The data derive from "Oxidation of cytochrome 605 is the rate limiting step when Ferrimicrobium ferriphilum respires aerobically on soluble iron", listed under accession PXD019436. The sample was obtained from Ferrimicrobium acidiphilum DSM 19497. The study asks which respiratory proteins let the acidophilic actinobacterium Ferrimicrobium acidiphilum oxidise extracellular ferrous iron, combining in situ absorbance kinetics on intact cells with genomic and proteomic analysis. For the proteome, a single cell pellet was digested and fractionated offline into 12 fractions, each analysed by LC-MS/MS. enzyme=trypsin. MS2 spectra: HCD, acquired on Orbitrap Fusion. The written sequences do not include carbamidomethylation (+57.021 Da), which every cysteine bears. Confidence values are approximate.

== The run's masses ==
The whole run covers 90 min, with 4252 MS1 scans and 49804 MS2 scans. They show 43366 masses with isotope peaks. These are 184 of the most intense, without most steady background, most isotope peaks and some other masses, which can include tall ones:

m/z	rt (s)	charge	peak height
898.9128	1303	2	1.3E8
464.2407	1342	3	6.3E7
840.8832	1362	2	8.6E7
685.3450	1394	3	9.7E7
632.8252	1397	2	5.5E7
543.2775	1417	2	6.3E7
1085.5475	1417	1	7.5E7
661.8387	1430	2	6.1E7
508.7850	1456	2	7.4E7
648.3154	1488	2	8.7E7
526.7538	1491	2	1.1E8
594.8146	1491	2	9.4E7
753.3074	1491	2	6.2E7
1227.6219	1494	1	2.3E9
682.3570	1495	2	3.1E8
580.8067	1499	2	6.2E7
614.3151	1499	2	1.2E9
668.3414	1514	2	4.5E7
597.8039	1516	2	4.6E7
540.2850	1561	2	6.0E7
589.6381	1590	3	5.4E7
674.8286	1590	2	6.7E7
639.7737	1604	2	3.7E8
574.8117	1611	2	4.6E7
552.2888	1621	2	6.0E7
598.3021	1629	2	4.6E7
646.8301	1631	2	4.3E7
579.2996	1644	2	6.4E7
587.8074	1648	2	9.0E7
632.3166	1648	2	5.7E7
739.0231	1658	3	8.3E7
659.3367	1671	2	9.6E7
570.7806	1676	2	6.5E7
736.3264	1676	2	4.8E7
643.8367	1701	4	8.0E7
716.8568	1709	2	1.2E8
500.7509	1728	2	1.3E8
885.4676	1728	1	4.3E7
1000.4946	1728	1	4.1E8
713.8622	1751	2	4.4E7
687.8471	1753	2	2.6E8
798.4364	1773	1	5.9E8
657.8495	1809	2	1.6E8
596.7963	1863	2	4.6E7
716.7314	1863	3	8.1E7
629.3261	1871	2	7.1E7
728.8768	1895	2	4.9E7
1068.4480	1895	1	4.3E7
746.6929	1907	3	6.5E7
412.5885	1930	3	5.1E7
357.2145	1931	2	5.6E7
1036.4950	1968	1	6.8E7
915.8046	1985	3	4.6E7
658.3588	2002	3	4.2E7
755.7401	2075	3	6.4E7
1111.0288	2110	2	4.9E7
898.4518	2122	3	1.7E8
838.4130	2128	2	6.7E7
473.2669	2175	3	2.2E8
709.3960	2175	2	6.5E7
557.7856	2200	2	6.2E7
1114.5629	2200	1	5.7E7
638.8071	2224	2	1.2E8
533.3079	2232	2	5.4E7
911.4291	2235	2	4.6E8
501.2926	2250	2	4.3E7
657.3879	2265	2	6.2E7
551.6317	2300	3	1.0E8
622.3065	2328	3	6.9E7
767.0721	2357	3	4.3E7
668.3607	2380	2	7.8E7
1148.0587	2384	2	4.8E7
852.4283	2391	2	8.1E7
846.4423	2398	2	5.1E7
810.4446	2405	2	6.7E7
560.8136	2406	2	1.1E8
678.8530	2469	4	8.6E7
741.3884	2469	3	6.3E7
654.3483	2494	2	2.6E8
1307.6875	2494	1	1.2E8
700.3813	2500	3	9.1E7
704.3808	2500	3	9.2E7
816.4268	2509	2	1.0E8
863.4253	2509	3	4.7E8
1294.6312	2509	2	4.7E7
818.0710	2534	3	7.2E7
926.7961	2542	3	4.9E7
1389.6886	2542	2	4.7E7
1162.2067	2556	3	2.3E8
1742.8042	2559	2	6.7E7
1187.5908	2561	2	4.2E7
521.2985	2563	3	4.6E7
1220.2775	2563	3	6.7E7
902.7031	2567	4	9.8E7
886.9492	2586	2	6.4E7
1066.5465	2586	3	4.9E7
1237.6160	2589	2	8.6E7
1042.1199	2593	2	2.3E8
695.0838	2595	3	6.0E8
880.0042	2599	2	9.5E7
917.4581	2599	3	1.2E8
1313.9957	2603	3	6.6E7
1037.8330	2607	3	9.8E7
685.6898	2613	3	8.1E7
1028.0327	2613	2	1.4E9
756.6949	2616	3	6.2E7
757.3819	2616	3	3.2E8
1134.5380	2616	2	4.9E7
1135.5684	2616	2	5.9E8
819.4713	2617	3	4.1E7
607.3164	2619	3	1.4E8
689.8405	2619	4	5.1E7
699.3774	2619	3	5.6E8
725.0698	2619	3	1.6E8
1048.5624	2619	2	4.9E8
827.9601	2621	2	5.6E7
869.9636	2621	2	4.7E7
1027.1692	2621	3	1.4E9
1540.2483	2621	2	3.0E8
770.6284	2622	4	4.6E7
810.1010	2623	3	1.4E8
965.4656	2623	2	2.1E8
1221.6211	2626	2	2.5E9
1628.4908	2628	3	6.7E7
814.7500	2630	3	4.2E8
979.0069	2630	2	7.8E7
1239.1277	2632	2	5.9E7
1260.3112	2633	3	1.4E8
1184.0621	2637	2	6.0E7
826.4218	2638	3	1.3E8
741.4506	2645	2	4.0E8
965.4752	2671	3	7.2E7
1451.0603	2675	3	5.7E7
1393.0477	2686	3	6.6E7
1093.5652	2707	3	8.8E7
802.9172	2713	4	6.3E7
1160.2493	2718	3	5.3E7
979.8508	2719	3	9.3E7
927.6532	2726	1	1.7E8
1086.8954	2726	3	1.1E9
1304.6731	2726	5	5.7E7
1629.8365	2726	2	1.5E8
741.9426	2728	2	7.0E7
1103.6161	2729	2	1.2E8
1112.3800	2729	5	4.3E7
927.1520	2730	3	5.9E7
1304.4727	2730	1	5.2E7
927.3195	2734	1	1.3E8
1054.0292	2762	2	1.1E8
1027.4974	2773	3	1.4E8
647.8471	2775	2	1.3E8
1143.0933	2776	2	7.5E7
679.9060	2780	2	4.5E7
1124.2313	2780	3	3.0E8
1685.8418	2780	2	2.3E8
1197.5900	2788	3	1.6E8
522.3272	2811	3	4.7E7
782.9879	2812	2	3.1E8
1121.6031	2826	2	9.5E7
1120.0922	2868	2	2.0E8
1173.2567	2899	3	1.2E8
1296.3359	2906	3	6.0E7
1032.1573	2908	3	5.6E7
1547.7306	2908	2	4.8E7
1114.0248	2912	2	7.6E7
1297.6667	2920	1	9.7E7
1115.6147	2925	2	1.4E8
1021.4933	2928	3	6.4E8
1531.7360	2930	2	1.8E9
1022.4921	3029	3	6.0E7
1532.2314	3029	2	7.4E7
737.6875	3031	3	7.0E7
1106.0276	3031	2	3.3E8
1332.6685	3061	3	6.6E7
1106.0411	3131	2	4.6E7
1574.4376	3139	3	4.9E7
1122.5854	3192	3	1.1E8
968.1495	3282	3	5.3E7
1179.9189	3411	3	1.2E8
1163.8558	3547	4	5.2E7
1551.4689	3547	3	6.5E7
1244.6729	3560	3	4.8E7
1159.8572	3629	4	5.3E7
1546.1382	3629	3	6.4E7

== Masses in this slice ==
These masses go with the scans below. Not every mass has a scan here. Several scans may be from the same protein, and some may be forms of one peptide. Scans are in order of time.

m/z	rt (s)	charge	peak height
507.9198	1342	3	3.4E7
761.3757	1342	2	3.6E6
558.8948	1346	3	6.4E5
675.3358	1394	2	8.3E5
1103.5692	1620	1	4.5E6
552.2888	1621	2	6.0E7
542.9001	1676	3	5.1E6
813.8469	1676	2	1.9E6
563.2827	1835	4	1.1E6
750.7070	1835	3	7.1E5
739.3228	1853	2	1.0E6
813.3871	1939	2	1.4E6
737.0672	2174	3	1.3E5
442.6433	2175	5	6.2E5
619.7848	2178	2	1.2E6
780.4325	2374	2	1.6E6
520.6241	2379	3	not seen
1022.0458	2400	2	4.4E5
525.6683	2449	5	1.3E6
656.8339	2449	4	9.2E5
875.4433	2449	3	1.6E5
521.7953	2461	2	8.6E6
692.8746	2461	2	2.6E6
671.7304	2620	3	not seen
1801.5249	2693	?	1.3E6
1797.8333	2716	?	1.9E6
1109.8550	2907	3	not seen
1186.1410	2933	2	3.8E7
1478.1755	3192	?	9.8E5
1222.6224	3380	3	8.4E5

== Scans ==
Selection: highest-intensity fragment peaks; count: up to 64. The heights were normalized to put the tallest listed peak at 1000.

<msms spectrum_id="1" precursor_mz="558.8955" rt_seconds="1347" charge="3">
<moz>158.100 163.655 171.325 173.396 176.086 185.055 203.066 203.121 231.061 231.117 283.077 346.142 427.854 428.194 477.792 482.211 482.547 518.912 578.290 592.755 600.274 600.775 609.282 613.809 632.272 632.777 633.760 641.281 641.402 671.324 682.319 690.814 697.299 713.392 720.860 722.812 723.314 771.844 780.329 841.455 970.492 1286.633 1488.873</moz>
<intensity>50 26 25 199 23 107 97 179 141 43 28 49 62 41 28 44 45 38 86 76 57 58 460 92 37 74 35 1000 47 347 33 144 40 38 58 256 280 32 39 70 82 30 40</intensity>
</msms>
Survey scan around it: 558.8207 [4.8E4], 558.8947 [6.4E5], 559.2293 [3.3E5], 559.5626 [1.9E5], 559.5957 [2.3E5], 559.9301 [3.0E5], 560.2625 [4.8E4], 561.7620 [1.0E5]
Best match: DDYPTRDDANW[Dioxidation]M[Oxidation]K (0.40) / anything else (0.60)
Explained peaks: y10++ = 641.28, y10-CH4SO++ = 609.28, y11++ iso1 = 723.31, y11++ = 722.81, y11-CH4SO++ = 690.81, b2 = 231.06, a2 = 203.07, y9++ = 592.76, y10+++ = 427.85, y11+++ iso1 = 482.55, y11+++ = 482.21, y5 = 697.30, y12++ = 780.33, y10-H2O++ = 632.27

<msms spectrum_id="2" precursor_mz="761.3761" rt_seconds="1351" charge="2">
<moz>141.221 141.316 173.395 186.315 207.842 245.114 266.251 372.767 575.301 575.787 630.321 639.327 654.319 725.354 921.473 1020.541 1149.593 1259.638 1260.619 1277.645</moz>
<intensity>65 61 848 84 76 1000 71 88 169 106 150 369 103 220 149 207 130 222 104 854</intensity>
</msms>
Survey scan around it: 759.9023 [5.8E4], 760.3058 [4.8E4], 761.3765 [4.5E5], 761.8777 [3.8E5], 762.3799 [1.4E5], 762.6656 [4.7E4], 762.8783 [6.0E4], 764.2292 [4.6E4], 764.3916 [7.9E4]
Best match: EHHLHAPVVEQPE (0.99)
Explained peaks: y2 = 245.11, b11 = 1277.65, b11++ = 639.33, b11-H2O = 1259.64, b6 = 725.35, b9 = 1020.54, b10++ = 575.30, b11-H2O++ = 630.32, b8 = 921.47, b10 = 1149.59, b11-NH3 = 1260.62, b5 = 654.32

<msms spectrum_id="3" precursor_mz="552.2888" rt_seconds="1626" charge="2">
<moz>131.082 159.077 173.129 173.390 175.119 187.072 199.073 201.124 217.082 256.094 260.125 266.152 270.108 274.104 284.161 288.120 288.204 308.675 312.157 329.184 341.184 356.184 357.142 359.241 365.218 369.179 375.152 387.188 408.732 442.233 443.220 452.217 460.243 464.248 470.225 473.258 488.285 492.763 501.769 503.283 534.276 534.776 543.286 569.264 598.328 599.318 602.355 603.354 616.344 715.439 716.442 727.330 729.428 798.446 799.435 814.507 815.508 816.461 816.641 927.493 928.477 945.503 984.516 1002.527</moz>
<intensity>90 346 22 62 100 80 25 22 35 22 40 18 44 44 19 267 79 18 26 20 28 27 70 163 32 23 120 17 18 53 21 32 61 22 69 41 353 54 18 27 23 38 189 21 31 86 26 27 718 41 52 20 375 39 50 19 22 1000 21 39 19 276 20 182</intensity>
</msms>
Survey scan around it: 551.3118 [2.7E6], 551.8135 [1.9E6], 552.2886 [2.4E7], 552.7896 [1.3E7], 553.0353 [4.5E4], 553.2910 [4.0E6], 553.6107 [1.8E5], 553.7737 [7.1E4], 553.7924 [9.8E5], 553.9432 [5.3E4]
Best match: TGESLQEALR (0.99)
Explained peaks: y7 = 816.46, y5 = 616.34, y6 = 729.43, y4 = 488.29, b2 = 159.08, y8 = 945.50, b3 = 288.12, precursor-H2O++ = 543.29, y9 = 1002.53, y3 = 359.24, b4 = 375.15, y1 = 175.12, a2 = 131.08, y5-NH3 = 599.32, int GE = 187.07, y2 = 288.20, b4-H2O = 357.14, b5-H2O = 470.23, y9-H2O++ = 492.76, int LQEA = 442.23, y7-NH3 = 799.44, int GES = 274.10, b3-H2O = 270.11, y8++ = 473.26, a3 = 260.13, y8-H2O = 927.49, y7-H2O = 798.45, int ES = 217.08, y6++ = 365.22, y5-H2O = 598.33, int ES-H2O = 199.07, int SL-CO = 173.13, y8-H2O++ = 464.25, int GES-H2O = 256.09, int SL = 201.12, b7-H2O = 727.33, int SLQ = 329.18, y9-H2O = 984.52, y8-NH3 = 928.48, y7++ = 408.73, y5++ = 308.68, y9++ = 501.77
Probable co-eluting peptide: TGEVLVGEVAK, charge 2, m/z 551.31; its peaks: b4 = 387.19, y5 = 503.28, y6 = 602.36, y7 = 715.44, y8 = 814.51

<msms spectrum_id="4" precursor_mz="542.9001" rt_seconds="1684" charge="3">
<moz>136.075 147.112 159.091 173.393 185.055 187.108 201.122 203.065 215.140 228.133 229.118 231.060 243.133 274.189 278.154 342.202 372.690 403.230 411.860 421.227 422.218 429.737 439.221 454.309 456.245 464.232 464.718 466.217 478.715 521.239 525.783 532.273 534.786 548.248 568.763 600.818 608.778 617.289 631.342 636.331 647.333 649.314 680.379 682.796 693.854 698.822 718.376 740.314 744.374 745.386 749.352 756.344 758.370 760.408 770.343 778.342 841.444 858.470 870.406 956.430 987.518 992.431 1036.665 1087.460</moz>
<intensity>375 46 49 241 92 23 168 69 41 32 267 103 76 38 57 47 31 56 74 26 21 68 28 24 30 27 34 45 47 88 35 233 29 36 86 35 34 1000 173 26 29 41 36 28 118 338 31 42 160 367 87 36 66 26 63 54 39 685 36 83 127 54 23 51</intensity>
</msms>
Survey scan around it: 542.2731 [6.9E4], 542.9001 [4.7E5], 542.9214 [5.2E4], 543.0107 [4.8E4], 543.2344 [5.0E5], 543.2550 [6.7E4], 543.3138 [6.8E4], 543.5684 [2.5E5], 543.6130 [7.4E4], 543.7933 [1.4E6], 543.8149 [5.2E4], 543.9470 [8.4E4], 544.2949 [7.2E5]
Best match: DDYPTRDDANWMK (0.99)
Explained peaks: y10++ = 617.29, imm(Y) = 136.08, y11++ = 698.82, b2 = 231.06, y9++ = 568.76, y10+++ = 411.86, a2 = 203.07, y2 = 278.15, imm(W) = 159.09, y1 = 147.11, y11+++ = 466.22, y5 = 649.31, y12++ = 756.34, y10-NH3++ = 608.78, y3 = 464.23

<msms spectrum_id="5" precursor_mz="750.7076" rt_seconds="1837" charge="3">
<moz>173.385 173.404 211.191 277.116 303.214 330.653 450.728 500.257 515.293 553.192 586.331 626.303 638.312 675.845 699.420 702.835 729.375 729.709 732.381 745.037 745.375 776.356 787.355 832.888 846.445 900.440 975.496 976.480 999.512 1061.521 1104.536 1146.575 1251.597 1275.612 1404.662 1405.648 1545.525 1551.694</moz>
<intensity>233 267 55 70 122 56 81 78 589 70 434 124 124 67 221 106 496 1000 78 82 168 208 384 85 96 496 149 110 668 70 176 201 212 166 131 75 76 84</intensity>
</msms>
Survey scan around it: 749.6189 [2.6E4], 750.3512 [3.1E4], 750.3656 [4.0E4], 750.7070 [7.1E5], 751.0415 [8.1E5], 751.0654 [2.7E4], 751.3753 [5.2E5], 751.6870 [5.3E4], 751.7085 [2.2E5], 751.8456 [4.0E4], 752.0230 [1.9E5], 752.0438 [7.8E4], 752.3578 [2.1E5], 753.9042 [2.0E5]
Best match: VRESGEELVFEEM[Oxidation]LAPDRK (0.99)
Explained peaks: precursor-CH4SO+++ iso1 = 729.71, b9 = 999.51, y4 = 515.29, b8 = 900.44, precursor-CH4SO+++ = 729.38, y5 = 586.33, b7 = 787.36, y6 = 699.42, y10 = 1251.60, b13++ = 776.36, b10 = 1146.58, y9 = 1104.54, precursor-NH3+++ iso1 = 745.38, b11 = 1275.61, y8 = 975.50, b12 = 1404.66, y10++ = 626.30, b11++ = 638.31, y2 = 303.21, b12++ = 702.84, y7 = 846.45, b14++ = 832.89, b13 = 1551.69, precursor-NH3+++ = 745.04, b8++ = 450.73, y12++ = 732.38, b9++ = 500.26, int FE = 277.12, int FEEM[Oxidation] = 553.19, y11++ = 675.85

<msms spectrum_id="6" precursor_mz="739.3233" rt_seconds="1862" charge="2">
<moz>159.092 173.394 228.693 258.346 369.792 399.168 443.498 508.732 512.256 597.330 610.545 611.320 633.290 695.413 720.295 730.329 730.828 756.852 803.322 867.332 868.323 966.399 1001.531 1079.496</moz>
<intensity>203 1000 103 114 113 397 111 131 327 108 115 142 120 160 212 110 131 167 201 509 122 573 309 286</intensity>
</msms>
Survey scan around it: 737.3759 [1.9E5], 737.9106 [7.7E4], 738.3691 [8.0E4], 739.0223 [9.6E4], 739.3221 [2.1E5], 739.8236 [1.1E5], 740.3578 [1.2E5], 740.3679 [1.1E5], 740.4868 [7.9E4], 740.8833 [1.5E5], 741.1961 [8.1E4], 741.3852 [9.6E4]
Best match: DPWLVM[Oxidation]N[Deamidated]GNSGDR (0.60) / DPWLVM[Oxidation]NGN[Deamidated]SGDR (0.15) / anything else (0.25)
Positional isomers that this scan does not fully resolve.
Explained peaks for the leading candidate: y9 = 966.40, y8 = 867.33, b3 = 399.17, b4 = 512.26, y10 = 1079.50, y7 = 720.30, imm(W) = 159.09, b5 = 611.32, precursor-NH3++ = 730.83, y11++ = 633.29, precursor-H2O++ = 730.33

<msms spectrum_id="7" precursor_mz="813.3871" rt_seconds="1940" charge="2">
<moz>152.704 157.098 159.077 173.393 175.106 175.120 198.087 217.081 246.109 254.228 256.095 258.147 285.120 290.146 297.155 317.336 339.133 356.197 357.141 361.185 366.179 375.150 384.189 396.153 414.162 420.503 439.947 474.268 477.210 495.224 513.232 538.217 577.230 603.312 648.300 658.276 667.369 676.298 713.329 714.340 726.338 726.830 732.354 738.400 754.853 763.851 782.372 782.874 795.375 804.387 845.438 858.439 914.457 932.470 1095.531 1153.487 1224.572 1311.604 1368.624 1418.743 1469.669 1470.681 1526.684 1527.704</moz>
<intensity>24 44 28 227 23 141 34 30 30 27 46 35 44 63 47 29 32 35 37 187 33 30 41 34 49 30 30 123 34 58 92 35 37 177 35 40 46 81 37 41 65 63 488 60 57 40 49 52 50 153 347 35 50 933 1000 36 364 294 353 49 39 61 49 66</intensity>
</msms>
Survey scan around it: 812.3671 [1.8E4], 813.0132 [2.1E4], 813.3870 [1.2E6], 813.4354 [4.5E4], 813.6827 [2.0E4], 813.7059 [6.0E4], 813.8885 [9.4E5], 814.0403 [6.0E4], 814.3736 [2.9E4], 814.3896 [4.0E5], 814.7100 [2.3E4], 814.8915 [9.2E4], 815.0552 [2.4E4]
Best match: VGTGSEYSIEEIADR (0.99)
Explained peaks: y9 = 1095.53, y8 = 932.47, y6 = 732.35, y10 = 1224.57, y12 = 1368.62, y7 = 845.44, y11 = 1311.60, y3 = 361.19, y5 = 603.31, precursor-H2O++ = 804.39, y1 = 175.12, y4 = 474.27, b6-H2O = 513.23, b7-H2O = 676.30, y13-H2O++ = 726.34, y13-NH3++ = 726.83, y2 = 290.15, y13 iso1 = 1470.68, y14-H2O++ = 754.85, y8-H2O = 914.46, y14 = 1526.68, b4-H2O = 297.16, b2 = 157.10, b5-H2O = 384.19, y6-H2O = 714.34, y14++ = 763.85, y13 = 1469.67, b3 = 258.15, int TGS = 246.11, int SE = 217.08, int TGSE = 375.15, int GT = 159.08

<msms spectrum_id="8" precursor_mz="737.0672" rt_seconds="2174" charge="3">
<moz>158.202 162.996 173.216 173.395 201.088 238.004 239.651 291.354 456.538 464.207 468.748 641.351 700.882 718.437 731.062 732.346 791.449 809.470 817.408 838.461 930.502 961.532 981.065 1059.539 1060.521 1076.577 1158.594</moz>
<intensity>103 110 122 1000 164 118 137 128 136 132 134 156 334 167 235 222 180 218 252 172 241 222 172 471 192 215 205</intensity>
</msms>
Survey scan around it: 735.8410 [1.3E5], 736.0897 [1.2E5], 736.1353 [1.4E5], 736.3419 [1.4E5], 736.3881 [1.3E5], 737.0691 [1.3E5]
Best match: SSLHALTVPGAVDGWLALHHK (0.60) / anything else (0.40)
Explained peaks: y9-NH3 = 1059.54, y13++ = 700.88, precursor-H2O+++ = 731.06, y8 = 961.53, y9 = 1076.58, y10-NH3 = 1158.59, b8-H2O = 791.45, y6 = 718.44, y18+++ = 641.35

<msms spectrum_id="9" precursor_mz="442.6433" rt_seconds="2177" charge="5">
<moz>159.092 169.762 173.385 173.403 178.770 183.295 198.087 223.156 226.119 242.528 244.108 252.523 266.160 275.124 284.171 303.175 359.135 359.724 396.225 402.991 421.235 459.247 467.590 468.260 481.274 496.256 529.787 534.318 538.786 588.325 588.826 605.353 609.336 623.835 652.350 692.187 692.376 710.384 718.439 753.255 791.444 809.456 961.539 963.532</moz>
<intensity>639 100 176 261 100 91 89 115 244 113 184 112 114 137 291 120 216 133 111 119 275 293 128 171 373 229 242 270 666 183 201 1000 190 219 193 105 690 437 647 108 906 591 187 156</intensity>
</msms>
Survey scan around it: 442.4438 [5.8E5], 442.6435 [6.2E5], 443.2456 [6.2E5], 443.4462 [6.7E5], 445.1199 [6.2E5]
Best match: SSLHALTVPGAVDGWLALHHK (0.99)
Explained peaks: y5 = 605.35, b8-H2O = 791.44, b7-H2O = 692.38, y9++ = 538.79, y6 = 718.44, imm(W) = 159.09, b8 = 809.46, b7 = 710.38, y8++ = 481.27, int ALHH = 459.25, y2 = 284.17, y3 = 421.24, y4 = 534.32, int PGA = 226.12, y9-H2O++ = 529.79, b5 = 496.26, y11++ = 623.84, int DGW = 359.14, y10++ iso1 = 588.83, y12++ = 652.35, b6 = 609.34, y8 = 961.54, int GW = 244.11, y10++ = 588.33, a5 = 468.26, b10 = 963.53, int HH = 275.12, y6++ = 359.72, y13+++ = 467.59, y5++ = 303.18, y2-H2O = 266.16, b8-H2O++ = 396.23

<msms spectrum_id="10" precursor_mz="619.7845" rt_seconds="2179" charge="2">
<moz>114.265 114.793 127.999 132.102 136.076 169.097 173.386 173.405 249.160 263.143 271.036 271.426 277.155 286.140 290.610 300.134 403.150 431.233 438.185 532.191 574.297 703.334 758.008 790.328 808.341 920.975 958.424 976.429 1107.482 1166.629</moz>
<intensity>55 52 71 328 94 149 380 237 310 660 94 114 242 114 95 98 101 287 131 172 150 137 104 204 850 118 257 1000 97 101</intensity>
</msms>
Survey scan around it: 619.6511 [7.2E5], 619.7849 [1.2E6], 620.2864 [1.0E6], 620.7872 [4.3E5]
Best match: LYEETGDPAML (0.75) / anything else (0.25)
Explained peaks: b9 = 976.43, b7 = 808.34, y2 = 263.14, y1 = 132.10, a2 = 249.16, y4 = 431.23, b9-H2O = 958.42, b2 = 277.16, b7-H2O = 790.33, int PA = 169.10, int ETGD = 403.15, b10 = 1107.48, imm(Y) = 136.08

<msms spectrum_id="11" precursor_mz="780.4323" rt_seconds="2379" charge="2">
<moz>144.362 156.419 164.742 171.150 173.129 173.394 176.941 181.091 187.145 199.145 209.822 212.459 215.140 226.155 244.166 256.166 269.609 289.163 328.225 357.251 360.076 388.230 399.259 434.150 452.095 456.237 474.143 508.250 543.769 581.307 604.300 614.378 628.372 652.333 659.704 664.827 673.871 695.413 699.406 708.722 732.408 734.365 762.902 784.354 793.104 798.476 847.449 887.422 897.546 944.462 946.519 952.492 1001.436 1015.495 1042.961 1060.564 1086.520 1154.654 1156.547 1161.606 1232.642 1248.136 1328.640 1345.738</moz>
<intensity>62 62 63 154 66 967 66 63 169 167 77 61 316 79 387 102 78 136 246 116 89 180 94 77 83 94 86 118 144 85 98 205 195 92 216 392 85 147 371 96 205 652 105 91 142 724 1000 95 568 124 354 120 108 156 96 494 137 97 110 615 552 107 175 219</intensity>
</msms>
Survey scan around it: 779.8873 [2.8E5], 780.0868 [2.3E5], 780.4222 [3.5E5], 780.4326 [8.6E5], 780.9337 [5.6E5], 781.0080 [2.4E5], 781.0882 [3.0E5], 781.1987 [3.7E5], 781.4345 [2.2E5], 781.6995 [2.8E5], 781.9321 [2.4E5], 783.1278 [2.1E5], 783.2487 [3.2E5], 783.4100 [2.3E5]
Best match: TLLATNVLSCVVNR (0.99)
Explained peaks: y7 = 847.45, y6 = 734.37, y10 = 1161.61, y11 = 1232.64, y9 = 1060.56, y8 = 946.52, b2 = 215.14, b3 = 328.23, y12 = 1345.74, y3 = 388.23, a2 = 187.15, b7-H2O = 695.41, y2 = 289.16, b4 = 399.26, y10++ = 581.31

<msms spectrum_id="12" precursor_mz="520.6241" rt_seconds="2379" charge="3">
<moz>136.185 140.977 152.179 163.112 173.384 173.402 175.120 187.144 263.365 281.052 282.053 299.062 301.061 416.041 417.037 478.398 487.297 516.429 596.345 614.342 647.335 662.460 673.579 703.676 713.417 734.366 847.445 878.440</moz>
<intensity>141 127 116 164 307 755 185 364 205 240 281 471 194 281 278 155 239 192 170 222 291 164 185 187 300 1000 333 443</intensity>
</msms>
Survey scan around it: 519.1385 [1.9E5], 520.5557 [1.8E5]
Best match: TLLATNVLSCVVNR (0.90)
Explained peaks: y6 = 734.37, a2 = 187.14, y7 = 847.45, b7 = 713.42, y5 = 647.34, y4 = 487.30, b6 = 614.34, y1 = 175.12, b6-H2O = 596.35

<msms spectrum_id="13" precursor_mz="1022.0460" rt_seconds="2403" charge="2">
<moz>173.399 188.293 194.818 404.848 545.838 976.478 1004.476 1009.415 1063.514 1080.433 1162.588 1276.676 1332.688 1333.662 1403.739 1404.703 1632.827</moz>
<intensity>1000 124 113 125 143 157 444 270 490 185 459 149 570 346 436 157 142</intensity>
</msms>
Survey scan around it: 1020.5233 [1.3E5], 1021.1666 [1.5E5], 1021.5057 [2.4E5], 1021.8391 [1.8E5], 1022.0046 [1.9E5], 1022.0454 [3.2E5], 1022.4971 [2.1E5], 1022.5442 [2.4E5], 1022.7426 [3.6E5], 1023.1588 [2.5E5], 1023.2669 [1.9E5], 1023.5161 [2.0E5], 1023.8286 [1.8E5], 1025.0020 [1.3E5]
Best match: IQVADIAGLVSGSSTGAGLGNR (0.60) / anything else (0.40)
Explained peaks: y15 = 1332.69, y12 = 1063.51, y13 = 1162.59, y16 = 1403.74, y11 = 976.48

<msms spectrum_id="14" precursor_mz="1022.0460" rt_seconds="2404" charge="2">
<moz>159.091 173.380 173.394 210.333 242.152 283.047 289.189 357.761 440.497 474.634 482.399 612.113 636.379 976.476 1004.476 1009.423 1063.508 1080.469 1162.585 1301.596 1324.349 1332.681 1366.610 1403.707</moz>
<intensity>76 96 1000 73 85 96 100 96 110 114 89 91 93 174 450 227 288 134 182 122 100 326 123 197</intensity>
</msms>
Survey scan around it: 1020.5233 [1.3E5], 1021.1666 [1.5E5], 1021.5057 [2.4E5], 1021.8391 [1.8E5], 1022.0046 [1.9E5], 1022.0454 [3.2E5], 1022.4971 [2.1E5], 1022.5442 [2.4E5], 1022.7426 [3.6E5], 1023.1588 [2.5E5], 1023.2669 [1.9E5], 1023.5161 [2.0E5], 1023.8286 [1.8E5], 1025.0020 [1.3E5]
Best match: IQVADIAGLVSGSSTGAGLGNR (0.90)
Explained peaks: y15 = 1332.68, y12 = 1063.51, y16 = 1403.71, y13 = 1162.59, y11 = 976.48, b2 = 242.15

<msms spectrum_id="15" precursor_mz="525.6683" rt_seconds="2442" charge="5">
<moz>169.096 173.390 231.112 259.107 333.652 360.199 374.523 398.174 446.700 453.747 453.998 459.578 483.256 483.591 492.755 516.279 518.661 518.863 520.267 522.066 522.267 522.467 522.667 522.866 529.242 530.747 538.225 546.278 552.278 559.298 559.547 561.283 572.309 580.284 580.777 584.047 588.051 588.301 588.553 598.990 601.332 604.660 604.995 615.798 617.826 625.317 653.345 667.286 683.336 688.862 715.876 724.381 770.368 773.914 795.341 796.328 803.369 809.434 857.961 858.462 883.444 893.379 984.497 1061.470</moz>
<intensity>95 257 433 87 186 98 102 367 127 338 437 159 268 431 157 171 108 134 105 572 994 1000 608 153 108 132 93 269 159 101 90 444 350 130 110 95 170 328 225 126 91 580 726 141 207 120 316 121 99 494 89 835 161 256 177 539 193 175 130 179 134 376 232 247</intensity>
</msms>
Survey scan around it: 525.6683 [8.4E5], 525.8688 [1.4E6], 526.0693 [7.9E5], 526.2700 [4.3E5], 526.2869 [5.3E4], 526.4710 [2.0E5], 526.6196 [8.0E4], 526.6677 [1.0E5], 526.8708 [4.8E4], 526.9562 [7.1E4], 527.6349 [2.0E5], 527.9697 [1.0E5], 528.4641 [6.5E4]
Best match: QFN[Deamidated]GVHEPPAVAAALHTLSHWNAR (0.95)
Explained peaks: precursor-NH3^5 iso1 = 522.47, precursor-NH3^5 = 522.27, y13++ = 724.38, y17+++ iso1 = 605.00, precursor-NH3^5 iso2 = 522.67, y17+++ = 604.66, precursor-H2O^5 = 522.07, b7-NH3 = 796.33, y12++ = 688.86, y9++ = 561.28, y13+++ iso1 = 483.59, b8-NH3 = 893.38, b7-H2O++ = 398.17, y16+++ = 572.31, y11++ = 653.35, y4 = 546.28, y13+++ = 483.26, y14++ = 773.91, b10-NH3 = 1061.47, y8 = 984.50, y10++ = 617.83, b6-H2O++ = 333.65, y16++ iso1 = 858.46, b7-H2O = 795.34, y15++ = 809.43, y14+++ = 516.28, y6 = 770.37, y9-H2O++ = 552.28, y12+++ = 459.58, y8++ = 492.76, precursor-NH3^5 iso3 = 522.87, b12-H2O++ = 615.80, y7 = 883.44, b10-H2O++ = 530.75, b11-H2O++ = 580.28, y16++ = 857.96, b8-H2O++ = 446.70, b6-NH3 = 667.29, b11-NH3++ = 580.78, b5-H2O = 529.24, y9+++ = 374.52, y5 = 683.34, y3 = 360.20, int PA = 169.10, b2-NH3 = 259.11

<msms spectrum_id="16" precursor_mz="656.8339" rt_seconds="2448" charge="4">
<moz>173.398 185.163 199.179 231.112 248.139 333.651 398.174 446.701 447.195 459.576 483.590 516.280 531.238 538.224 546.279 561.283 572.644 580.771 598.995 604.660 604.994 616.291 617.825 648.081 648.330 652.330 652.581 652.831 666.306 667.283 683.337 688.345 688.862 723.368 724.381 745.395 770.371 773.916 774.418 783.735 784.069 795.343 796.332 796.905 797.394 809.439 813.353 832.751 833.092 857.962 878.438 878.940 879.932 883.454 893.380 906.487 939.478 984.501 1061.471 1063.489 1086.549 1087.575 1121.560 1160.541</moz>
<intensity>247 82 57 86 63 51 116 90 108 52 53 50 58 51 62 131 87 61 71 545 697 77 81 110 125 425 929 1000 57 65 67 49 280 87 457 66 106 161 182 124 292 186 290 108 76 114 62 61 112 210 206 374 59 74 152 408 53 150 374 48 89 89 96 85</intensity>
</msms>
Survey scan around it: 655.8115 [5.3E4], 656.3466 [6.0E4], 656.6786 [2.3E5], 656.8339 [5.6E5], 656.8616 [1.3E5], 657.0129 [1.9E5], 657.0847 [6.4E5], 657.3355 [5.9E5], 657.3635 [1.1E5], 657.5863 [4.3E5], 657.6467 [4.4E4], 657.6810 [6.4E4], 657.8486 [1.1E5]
The same neutral mass as scan 15, in a different charge state and at about the same time. The peaks in common include that scan's y12++, y12+++, y13++, y14++, y14+++, y15++, y16++ and y17+++.
Best match: QFN[Deamidated]GVHEPPAVAAALHTLSHWNAR (0.90)
Explained peaks: precursor-NH3++++ iso1 = 652.83, precursor-NH3++++ = 652.58, y17+++ iso1 = 604.99, y17+++ = 604.66, y13++ = 724.38, precursor-H2O++++ = 652.33, y17++ = 906.49, b10-NH3 = 1061.47, y22+++ iso1 = 784.07, b7-NH3 = 796.33, y12++ = 688.86, y16++ = 857.96, b7-H2O = 795.34, y14++ iso1 = 774.42, y14++ = 773.92, b8-NH3 = 893.38, y8 = 984.50, y9++ = 561.28, y22+++ = 783.74, b7-H2O++ = 398.17, y15++ = 809.44, y23+++ iso1 = 833.09, b8-NH3++ = 447.20, y6 = 770.37, y9 = 1121.56, b8-H2O++ = 446.70, b11-NH3 = 1160.54, y10++ = 617.83, b12-NH3++ = 616.29, y7 = 883.45, y5 = 683.34, y21+++ = 745.40, b6-NH3 = 667.28, a2 = 248.14, b7 = 813.35, y4 = 546.28, y23+++ = 832.75, b11-NH3++ = 580.77, b10-NH3++ = 531.24, b6-H2O = 666.31, y12+++ = 459.58, b6-H2O++ = 333.65, y14+++ = 516.28

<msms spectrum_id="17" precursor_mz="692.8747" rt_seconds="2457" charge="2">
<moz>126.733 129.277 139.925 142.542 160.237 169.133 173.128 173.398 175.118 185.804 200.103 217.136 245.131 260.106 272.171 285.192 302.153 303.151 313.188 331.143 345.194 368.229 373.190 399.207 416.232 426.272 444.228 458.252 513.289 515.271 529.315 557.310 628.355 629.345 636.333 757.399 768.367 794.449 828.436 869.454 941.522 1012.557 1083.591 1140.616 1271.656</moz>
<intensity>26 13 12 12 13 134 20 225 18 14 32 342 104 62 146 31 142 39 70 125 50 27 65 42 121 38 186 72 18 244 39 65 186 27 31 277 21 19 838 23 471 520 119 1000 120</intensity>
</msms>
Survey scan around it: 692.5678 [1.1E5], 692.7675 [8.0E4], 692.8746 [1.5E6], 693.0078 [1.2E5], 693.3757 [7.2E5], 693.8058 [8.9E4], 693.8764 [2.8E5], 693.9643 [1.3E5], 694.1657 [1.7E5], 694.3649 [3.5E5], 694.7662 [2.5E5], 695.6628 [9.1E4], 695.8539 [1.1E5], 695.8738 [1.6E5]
Best match: IMGAAIAQ[Deamidated]LGWPR (0.99)
Explained peaks: y11 = 1140.62, y7 = 828.44, y9 = 1012.56, y8 = 941.52, a2 = 217.14, b8 = 757.40, y4 = 515.27, b5 = 444.23, b7 = 628.36, y2 = 272.17, b3 = 302.15, int MGAA = 331.14, a5 = 416.23, y12 = 1271.66, y10 = 1083.59, b2 = 245.13, y3 = 458.25, int GAAI = 313.19, b6 = 557.31, b4 = 373.19, int MGA = 260.11, a4 = 345.19, a6 = 529.32, int GAA = 200.10, y12++ = 636.33, y1 = 175.12

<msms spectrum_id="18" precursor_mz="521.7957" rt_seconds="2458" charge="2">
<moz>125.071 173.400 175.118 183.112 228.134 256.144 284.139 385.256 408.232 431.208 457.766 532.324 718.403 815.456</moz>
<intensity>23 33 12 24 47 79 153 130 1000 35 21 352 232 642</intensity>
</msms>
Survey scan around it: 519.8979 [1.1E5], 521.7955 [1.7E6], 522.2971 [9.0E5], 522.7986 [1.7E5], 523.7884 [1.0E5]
Best match: AGVPWFPLR (0.99)
Explained peaks: y6++ = 408.23, y6 = 815.46, y4 = 532.32, y5 = 718.40, int PW = 284.14, y3 = 385.26, int PW-CO = 256.14, b3 = 228.13, int PWF = 431.21, y7++ = 457.77, y1 = 175.12

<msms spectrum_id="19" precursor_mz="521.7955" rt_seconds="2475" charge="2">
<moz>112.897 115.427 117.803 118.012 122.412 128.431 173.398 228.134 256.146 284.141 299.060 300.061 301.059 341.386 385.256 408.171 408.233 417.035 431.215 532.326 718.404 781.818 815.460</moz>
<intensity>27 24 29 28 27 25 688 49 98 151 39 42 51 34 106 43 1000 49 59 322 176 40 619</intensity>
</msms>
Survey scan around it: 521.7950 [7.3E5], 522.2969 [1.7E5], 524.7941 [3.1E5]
The same precursor as scan 18 and at about the same time. Shared peaks include scan 18's b3, y3, y4, y5, y6 and y6++.
Best match: AGVPWFPLR (0.99)
Explained peaks: y6++ = 408.23, y6 = 815.46, y4 = 532.33, y5 = 718.40, int PW = 284.14, y3 = 385.26, int PW-CO = 256.15, b3 = 228.13

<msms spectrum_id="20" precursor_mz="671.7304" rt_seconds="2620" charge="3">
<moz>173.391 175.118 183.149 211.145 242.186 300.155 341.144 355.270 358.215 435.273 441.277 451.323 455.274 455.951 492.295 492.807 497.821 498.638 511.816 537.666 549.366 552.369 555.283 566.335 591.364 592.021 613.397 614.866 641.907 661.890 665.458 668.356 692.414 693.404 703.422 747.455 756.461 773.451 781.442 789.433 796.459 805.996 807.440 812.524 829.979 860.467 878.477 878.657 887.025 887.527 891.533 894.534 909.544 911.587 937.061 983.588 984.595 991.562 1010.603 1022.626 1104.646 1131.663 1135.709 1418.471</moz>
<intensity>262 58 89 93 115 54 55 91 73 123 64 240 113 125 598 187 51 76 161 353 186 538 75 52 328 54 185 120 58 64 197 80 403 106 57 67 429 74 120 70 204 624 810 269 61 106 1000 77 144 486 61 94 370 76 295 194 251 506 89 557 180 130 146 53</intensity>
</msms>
Best match: LKLPGGETILLADTVGFIR (0.99)
Explained peaks: y8 = 878.48, y7 = 807.44, y4 = 492.30, b10 = 1022.63, y9 = 991.56, y6 = 692.41, b9 = 909.54, y5 = 591.36, b8 = 796.46, y10 = 1104.65, b10++ = 511.82, b11 = 1135.71, y3 = 435.27, y15++ = 781.44, b2 = 242.19, b9++ = 455.27, y8-H2O = 860.47, int LP = 211.15, b3 = 355.27, int LP-CO = 183.15, int PGGETI = 555.28, y7-H2O = 789.43, b9-H2O = 891.53, y1 = 175.12, int PGGE = 341.14, int LAD = 300.16

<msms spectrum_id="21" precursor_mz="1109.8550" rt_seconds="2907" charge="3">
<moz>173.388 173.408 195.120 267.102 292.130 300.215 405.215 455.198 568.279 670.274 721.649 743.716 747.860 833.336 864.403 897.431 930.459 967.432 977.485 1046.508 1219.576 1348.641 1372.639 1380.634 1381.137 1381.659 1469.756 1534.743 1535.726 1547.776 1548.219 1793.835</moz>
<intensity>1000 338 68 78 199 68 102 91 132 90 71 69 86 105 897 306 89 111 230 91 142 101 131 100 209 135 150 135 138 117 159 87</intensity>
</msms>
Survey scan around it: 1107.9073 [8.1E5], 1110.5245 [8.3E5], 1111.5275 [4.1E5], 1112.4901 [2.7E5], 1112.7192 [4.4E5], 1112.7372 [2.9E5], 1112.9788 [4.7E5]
Best match: GYAIYPGGQSENPLSPWYQNQIPDWFSGR (0.90)
Explained peaks: y7 = 864.40, y14++ = 897.43, y8 = 977.49, y24++ iso1 = 1381.14, b3 = 292.13, y10 = 1219.58, b15 = 1534.74, b5 = 568.28, b4 = 405.22, y24++ = 1380.63, y14 = 1793.84

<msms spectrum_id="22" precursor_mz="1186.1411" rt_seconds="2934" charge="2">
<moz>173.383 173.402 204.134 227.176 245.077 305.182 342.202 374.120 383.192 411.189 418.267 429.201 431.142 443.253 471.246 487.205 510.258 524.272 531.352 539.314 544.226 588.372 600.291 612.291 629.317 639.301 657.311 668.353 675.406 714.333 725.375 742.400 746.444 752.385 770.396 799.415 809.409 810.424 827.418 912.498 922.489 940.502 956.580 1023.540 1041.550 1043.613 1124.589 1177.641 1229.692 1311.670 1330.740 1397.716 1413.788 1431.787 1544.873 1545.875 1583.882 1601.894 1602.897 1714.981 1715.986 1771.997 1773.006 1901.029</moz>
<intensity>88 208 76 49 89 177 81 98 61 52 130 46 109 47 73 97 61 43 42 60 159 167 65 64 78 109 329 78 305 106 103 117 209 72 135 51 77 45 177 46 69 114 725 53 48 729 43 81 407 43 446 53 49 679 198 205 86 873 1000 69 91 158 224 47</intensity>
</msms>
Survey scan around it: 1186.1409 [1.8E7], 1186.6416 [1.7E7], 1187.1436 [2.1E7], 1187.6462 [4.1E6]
Best match: LLDEEGIGLTTWSPLASGLLTGK (0.99)
Explained peaks: y16 iso1 = 1602.90, y16 = 1601.89, y11 = 1043.61, y10 = 956.58, y14 = 1431.79, y13 = 1330.74, y12 = 1229.69, b6 = 657.31, y7 = 675.41, y18 iso1 = 1773.01, y8 = 746.44, y15 iso1 = 1545.88, y15 = 1544.87, y3 = 305.18, b8 = 827.42, y6 = 588.37, y18 = 1772.00, b7 = 770.40, y4 = 418.27, a7 = 742.40, b9 = 940.50, int DEEG = 431.14, b6-H2O = 639.30, int DEE = 374.12, int LDEE = 487.21, y17 iso1 = 1715.99, int DE = 245.08, y16-H2O = 1583.88, precursor-NH3++ = 1177.64, b3 = 342.20, a6 = 629.32, b8-H2O = 809.41, y2 = 204.13, b4 = 471.25, b7-H2O = 752.39, y17 = 1714.98, b9-H2O = 922.49, b5 = 600.29, b10-H2O = 1023.54, y14-H2O = 1413.79, b2 = 227.18, b10 = 1041.55, y19 = 1901.03, a4 = 443.25, int EEGI = 429.20, b11-H2O = 1124.59, y5 = 531.35

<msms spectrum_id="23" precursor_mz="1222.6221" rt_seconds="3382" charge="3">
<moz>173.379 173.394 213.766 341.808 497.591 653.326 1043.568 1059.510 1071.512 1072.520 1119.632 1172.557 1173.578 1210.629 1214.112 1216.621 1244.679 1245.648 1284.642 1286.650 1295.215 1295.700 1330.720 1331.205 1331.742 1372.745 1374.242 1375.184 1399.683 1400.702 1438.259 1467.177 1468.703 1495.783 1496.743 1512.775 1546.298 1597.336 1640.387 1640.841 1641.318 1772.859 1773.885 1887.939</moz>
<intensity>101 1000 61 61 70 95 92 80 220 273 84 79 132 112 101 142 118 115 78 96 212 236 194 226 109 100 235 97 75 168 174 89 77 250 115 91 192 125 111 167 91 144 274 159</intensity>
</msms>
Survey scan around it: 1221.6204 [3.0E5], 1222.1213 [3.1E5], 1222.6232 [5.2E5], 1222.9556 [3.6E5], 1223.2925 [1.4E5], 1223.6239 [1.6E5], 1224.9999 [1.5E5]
Best match: IDASSTTDQSATNFALAALTALTQEIDLEETLRR (0.60) / anything else (0.40)
Explained peaks: y27++ = 1495.78, y25++ = 1374.24, y23++ = 1295.22, y24++ = 1330.72, y28++ = 1546.30, y26++ = 1438.26, precursor-H2O+++ = 1216.62, y22++ = 1244.68

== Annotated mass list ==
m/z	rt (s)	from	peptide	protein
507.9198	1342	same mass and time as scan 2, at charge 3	EHHLHAPVVEQPE	gpr1
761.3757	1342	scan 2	EHHLHAPVVEQPE	gpr1
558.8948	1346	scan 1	DDYPTRDDANW[Dioxidation]M[Oxidation]K (only a guess)	sdhA, if the peptide is right
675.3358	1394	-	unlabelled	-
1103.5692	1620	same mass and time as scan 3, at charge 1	TGESLQEALR	sdhA
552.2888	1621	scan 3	TGESLQEALR	sdhA
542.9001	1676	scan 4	DDYPTRDDANWMK	sdhA
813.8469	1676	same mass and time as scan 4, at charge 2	DDYPTRDDANWMK	sdhA
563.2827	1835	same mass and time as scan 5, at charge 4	VRESGEELVFEEM[Oxidation]LAPDRK	khpB
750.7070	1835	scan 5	VRESGEELVFEEM[Oxidation]LAPDRK	khpB
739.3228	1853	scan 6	DPWLVM[Oxidation]N[Deamidated]GNSGDR (uncertain)	quiP, if the peptide is right
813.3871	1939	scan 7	VGTGSEYSIEEIADR	rffG1
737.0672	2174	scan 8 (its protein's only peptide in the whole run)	SSLHALTVPGAVDGWLALHHK (uncertain)	ywrD, if the peptide is right (rests on one peptide)
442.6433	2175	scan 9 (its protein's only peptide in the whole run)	SSLHALTVPGAVDGWLALHHK	ywrD (rests on one peptide)
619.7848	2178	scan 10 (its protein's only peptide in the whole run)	LYEETGDPAML (uncertain)	fadB22, if the peptide is right (rests on one peptide)
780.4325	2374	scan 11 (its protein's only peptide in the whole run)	TLLATNVLSCVVNR	arsA1 (rests on one peptide)
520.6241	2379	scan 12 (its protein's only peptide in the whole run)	TLLATNVLSCVVNR	arsA1 (rests on one peptide)
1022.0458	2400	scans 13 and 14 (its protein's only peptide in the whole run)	IQVADIAGLVSGSSTGAGLGNR	ychF (rests on one peptide)
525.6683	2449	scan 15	QFN[Deamidated]GVHEPPAVAAALHTLSHWNAR	quiP
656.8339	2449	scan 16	QFN[Deamidated]GVHEPPAVAAALHTLSHWNAR	quiP
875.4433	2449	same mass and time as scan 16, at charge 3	QFN[Deamidated]GVHEPPAVAAALHTLSHWNAR	quiP
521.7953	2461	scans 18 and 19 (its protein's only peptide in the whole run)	AGVPWFPLR	Uncharacterized protein (A0A0D8FRA9) (rests on one peptide)
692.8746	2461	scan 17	IMGAAIAQ[Deamidated]LGWPR	gpr1
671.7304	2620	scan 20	LKLPGGETILLADTVGFIR	hflX
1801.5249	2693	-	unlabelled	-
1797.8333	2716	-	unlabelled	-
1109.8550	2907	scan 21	GYAIYPGGQSENPLSPWYQNQIPDWFSGR	quiP
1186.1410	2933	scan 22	LLDEEGIGLTTWSPLASGLLTGK	gpr1
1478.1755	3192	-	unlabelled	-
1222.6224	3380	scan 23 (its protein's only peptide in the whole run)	IDASSTTDQSATNFALAALTALTQEIDLEETLRR (uncertain)	mazG, if the peptide is right (rests on one peptide)

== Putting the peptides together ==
- Scans 2, 17 and 22: 3 peptides of L-glyceraldehyde 3-phosphate reductase (gpr1, A0A0D8FWV0). These scans cover residues 62-74, 170-182 and 198-220 of its 321 residues.
- Scans 3 and 4: 2 peptides of Succinate dehydrogenase flavoprotein subunit (sdhA, A0A0D8FVX5). These scans cover residues 473-482 and 540-552 of its 583 residues. Scan 1 may belong here too.
- Scans 15, 16 and 21: 2 peptides of Acyl-homoserine lactone acylase QuiP (quiP, A0A0D8FX35). These scans cover residues 588-611 and 772-800 of its 821 residues. Scan 6 may belong here too.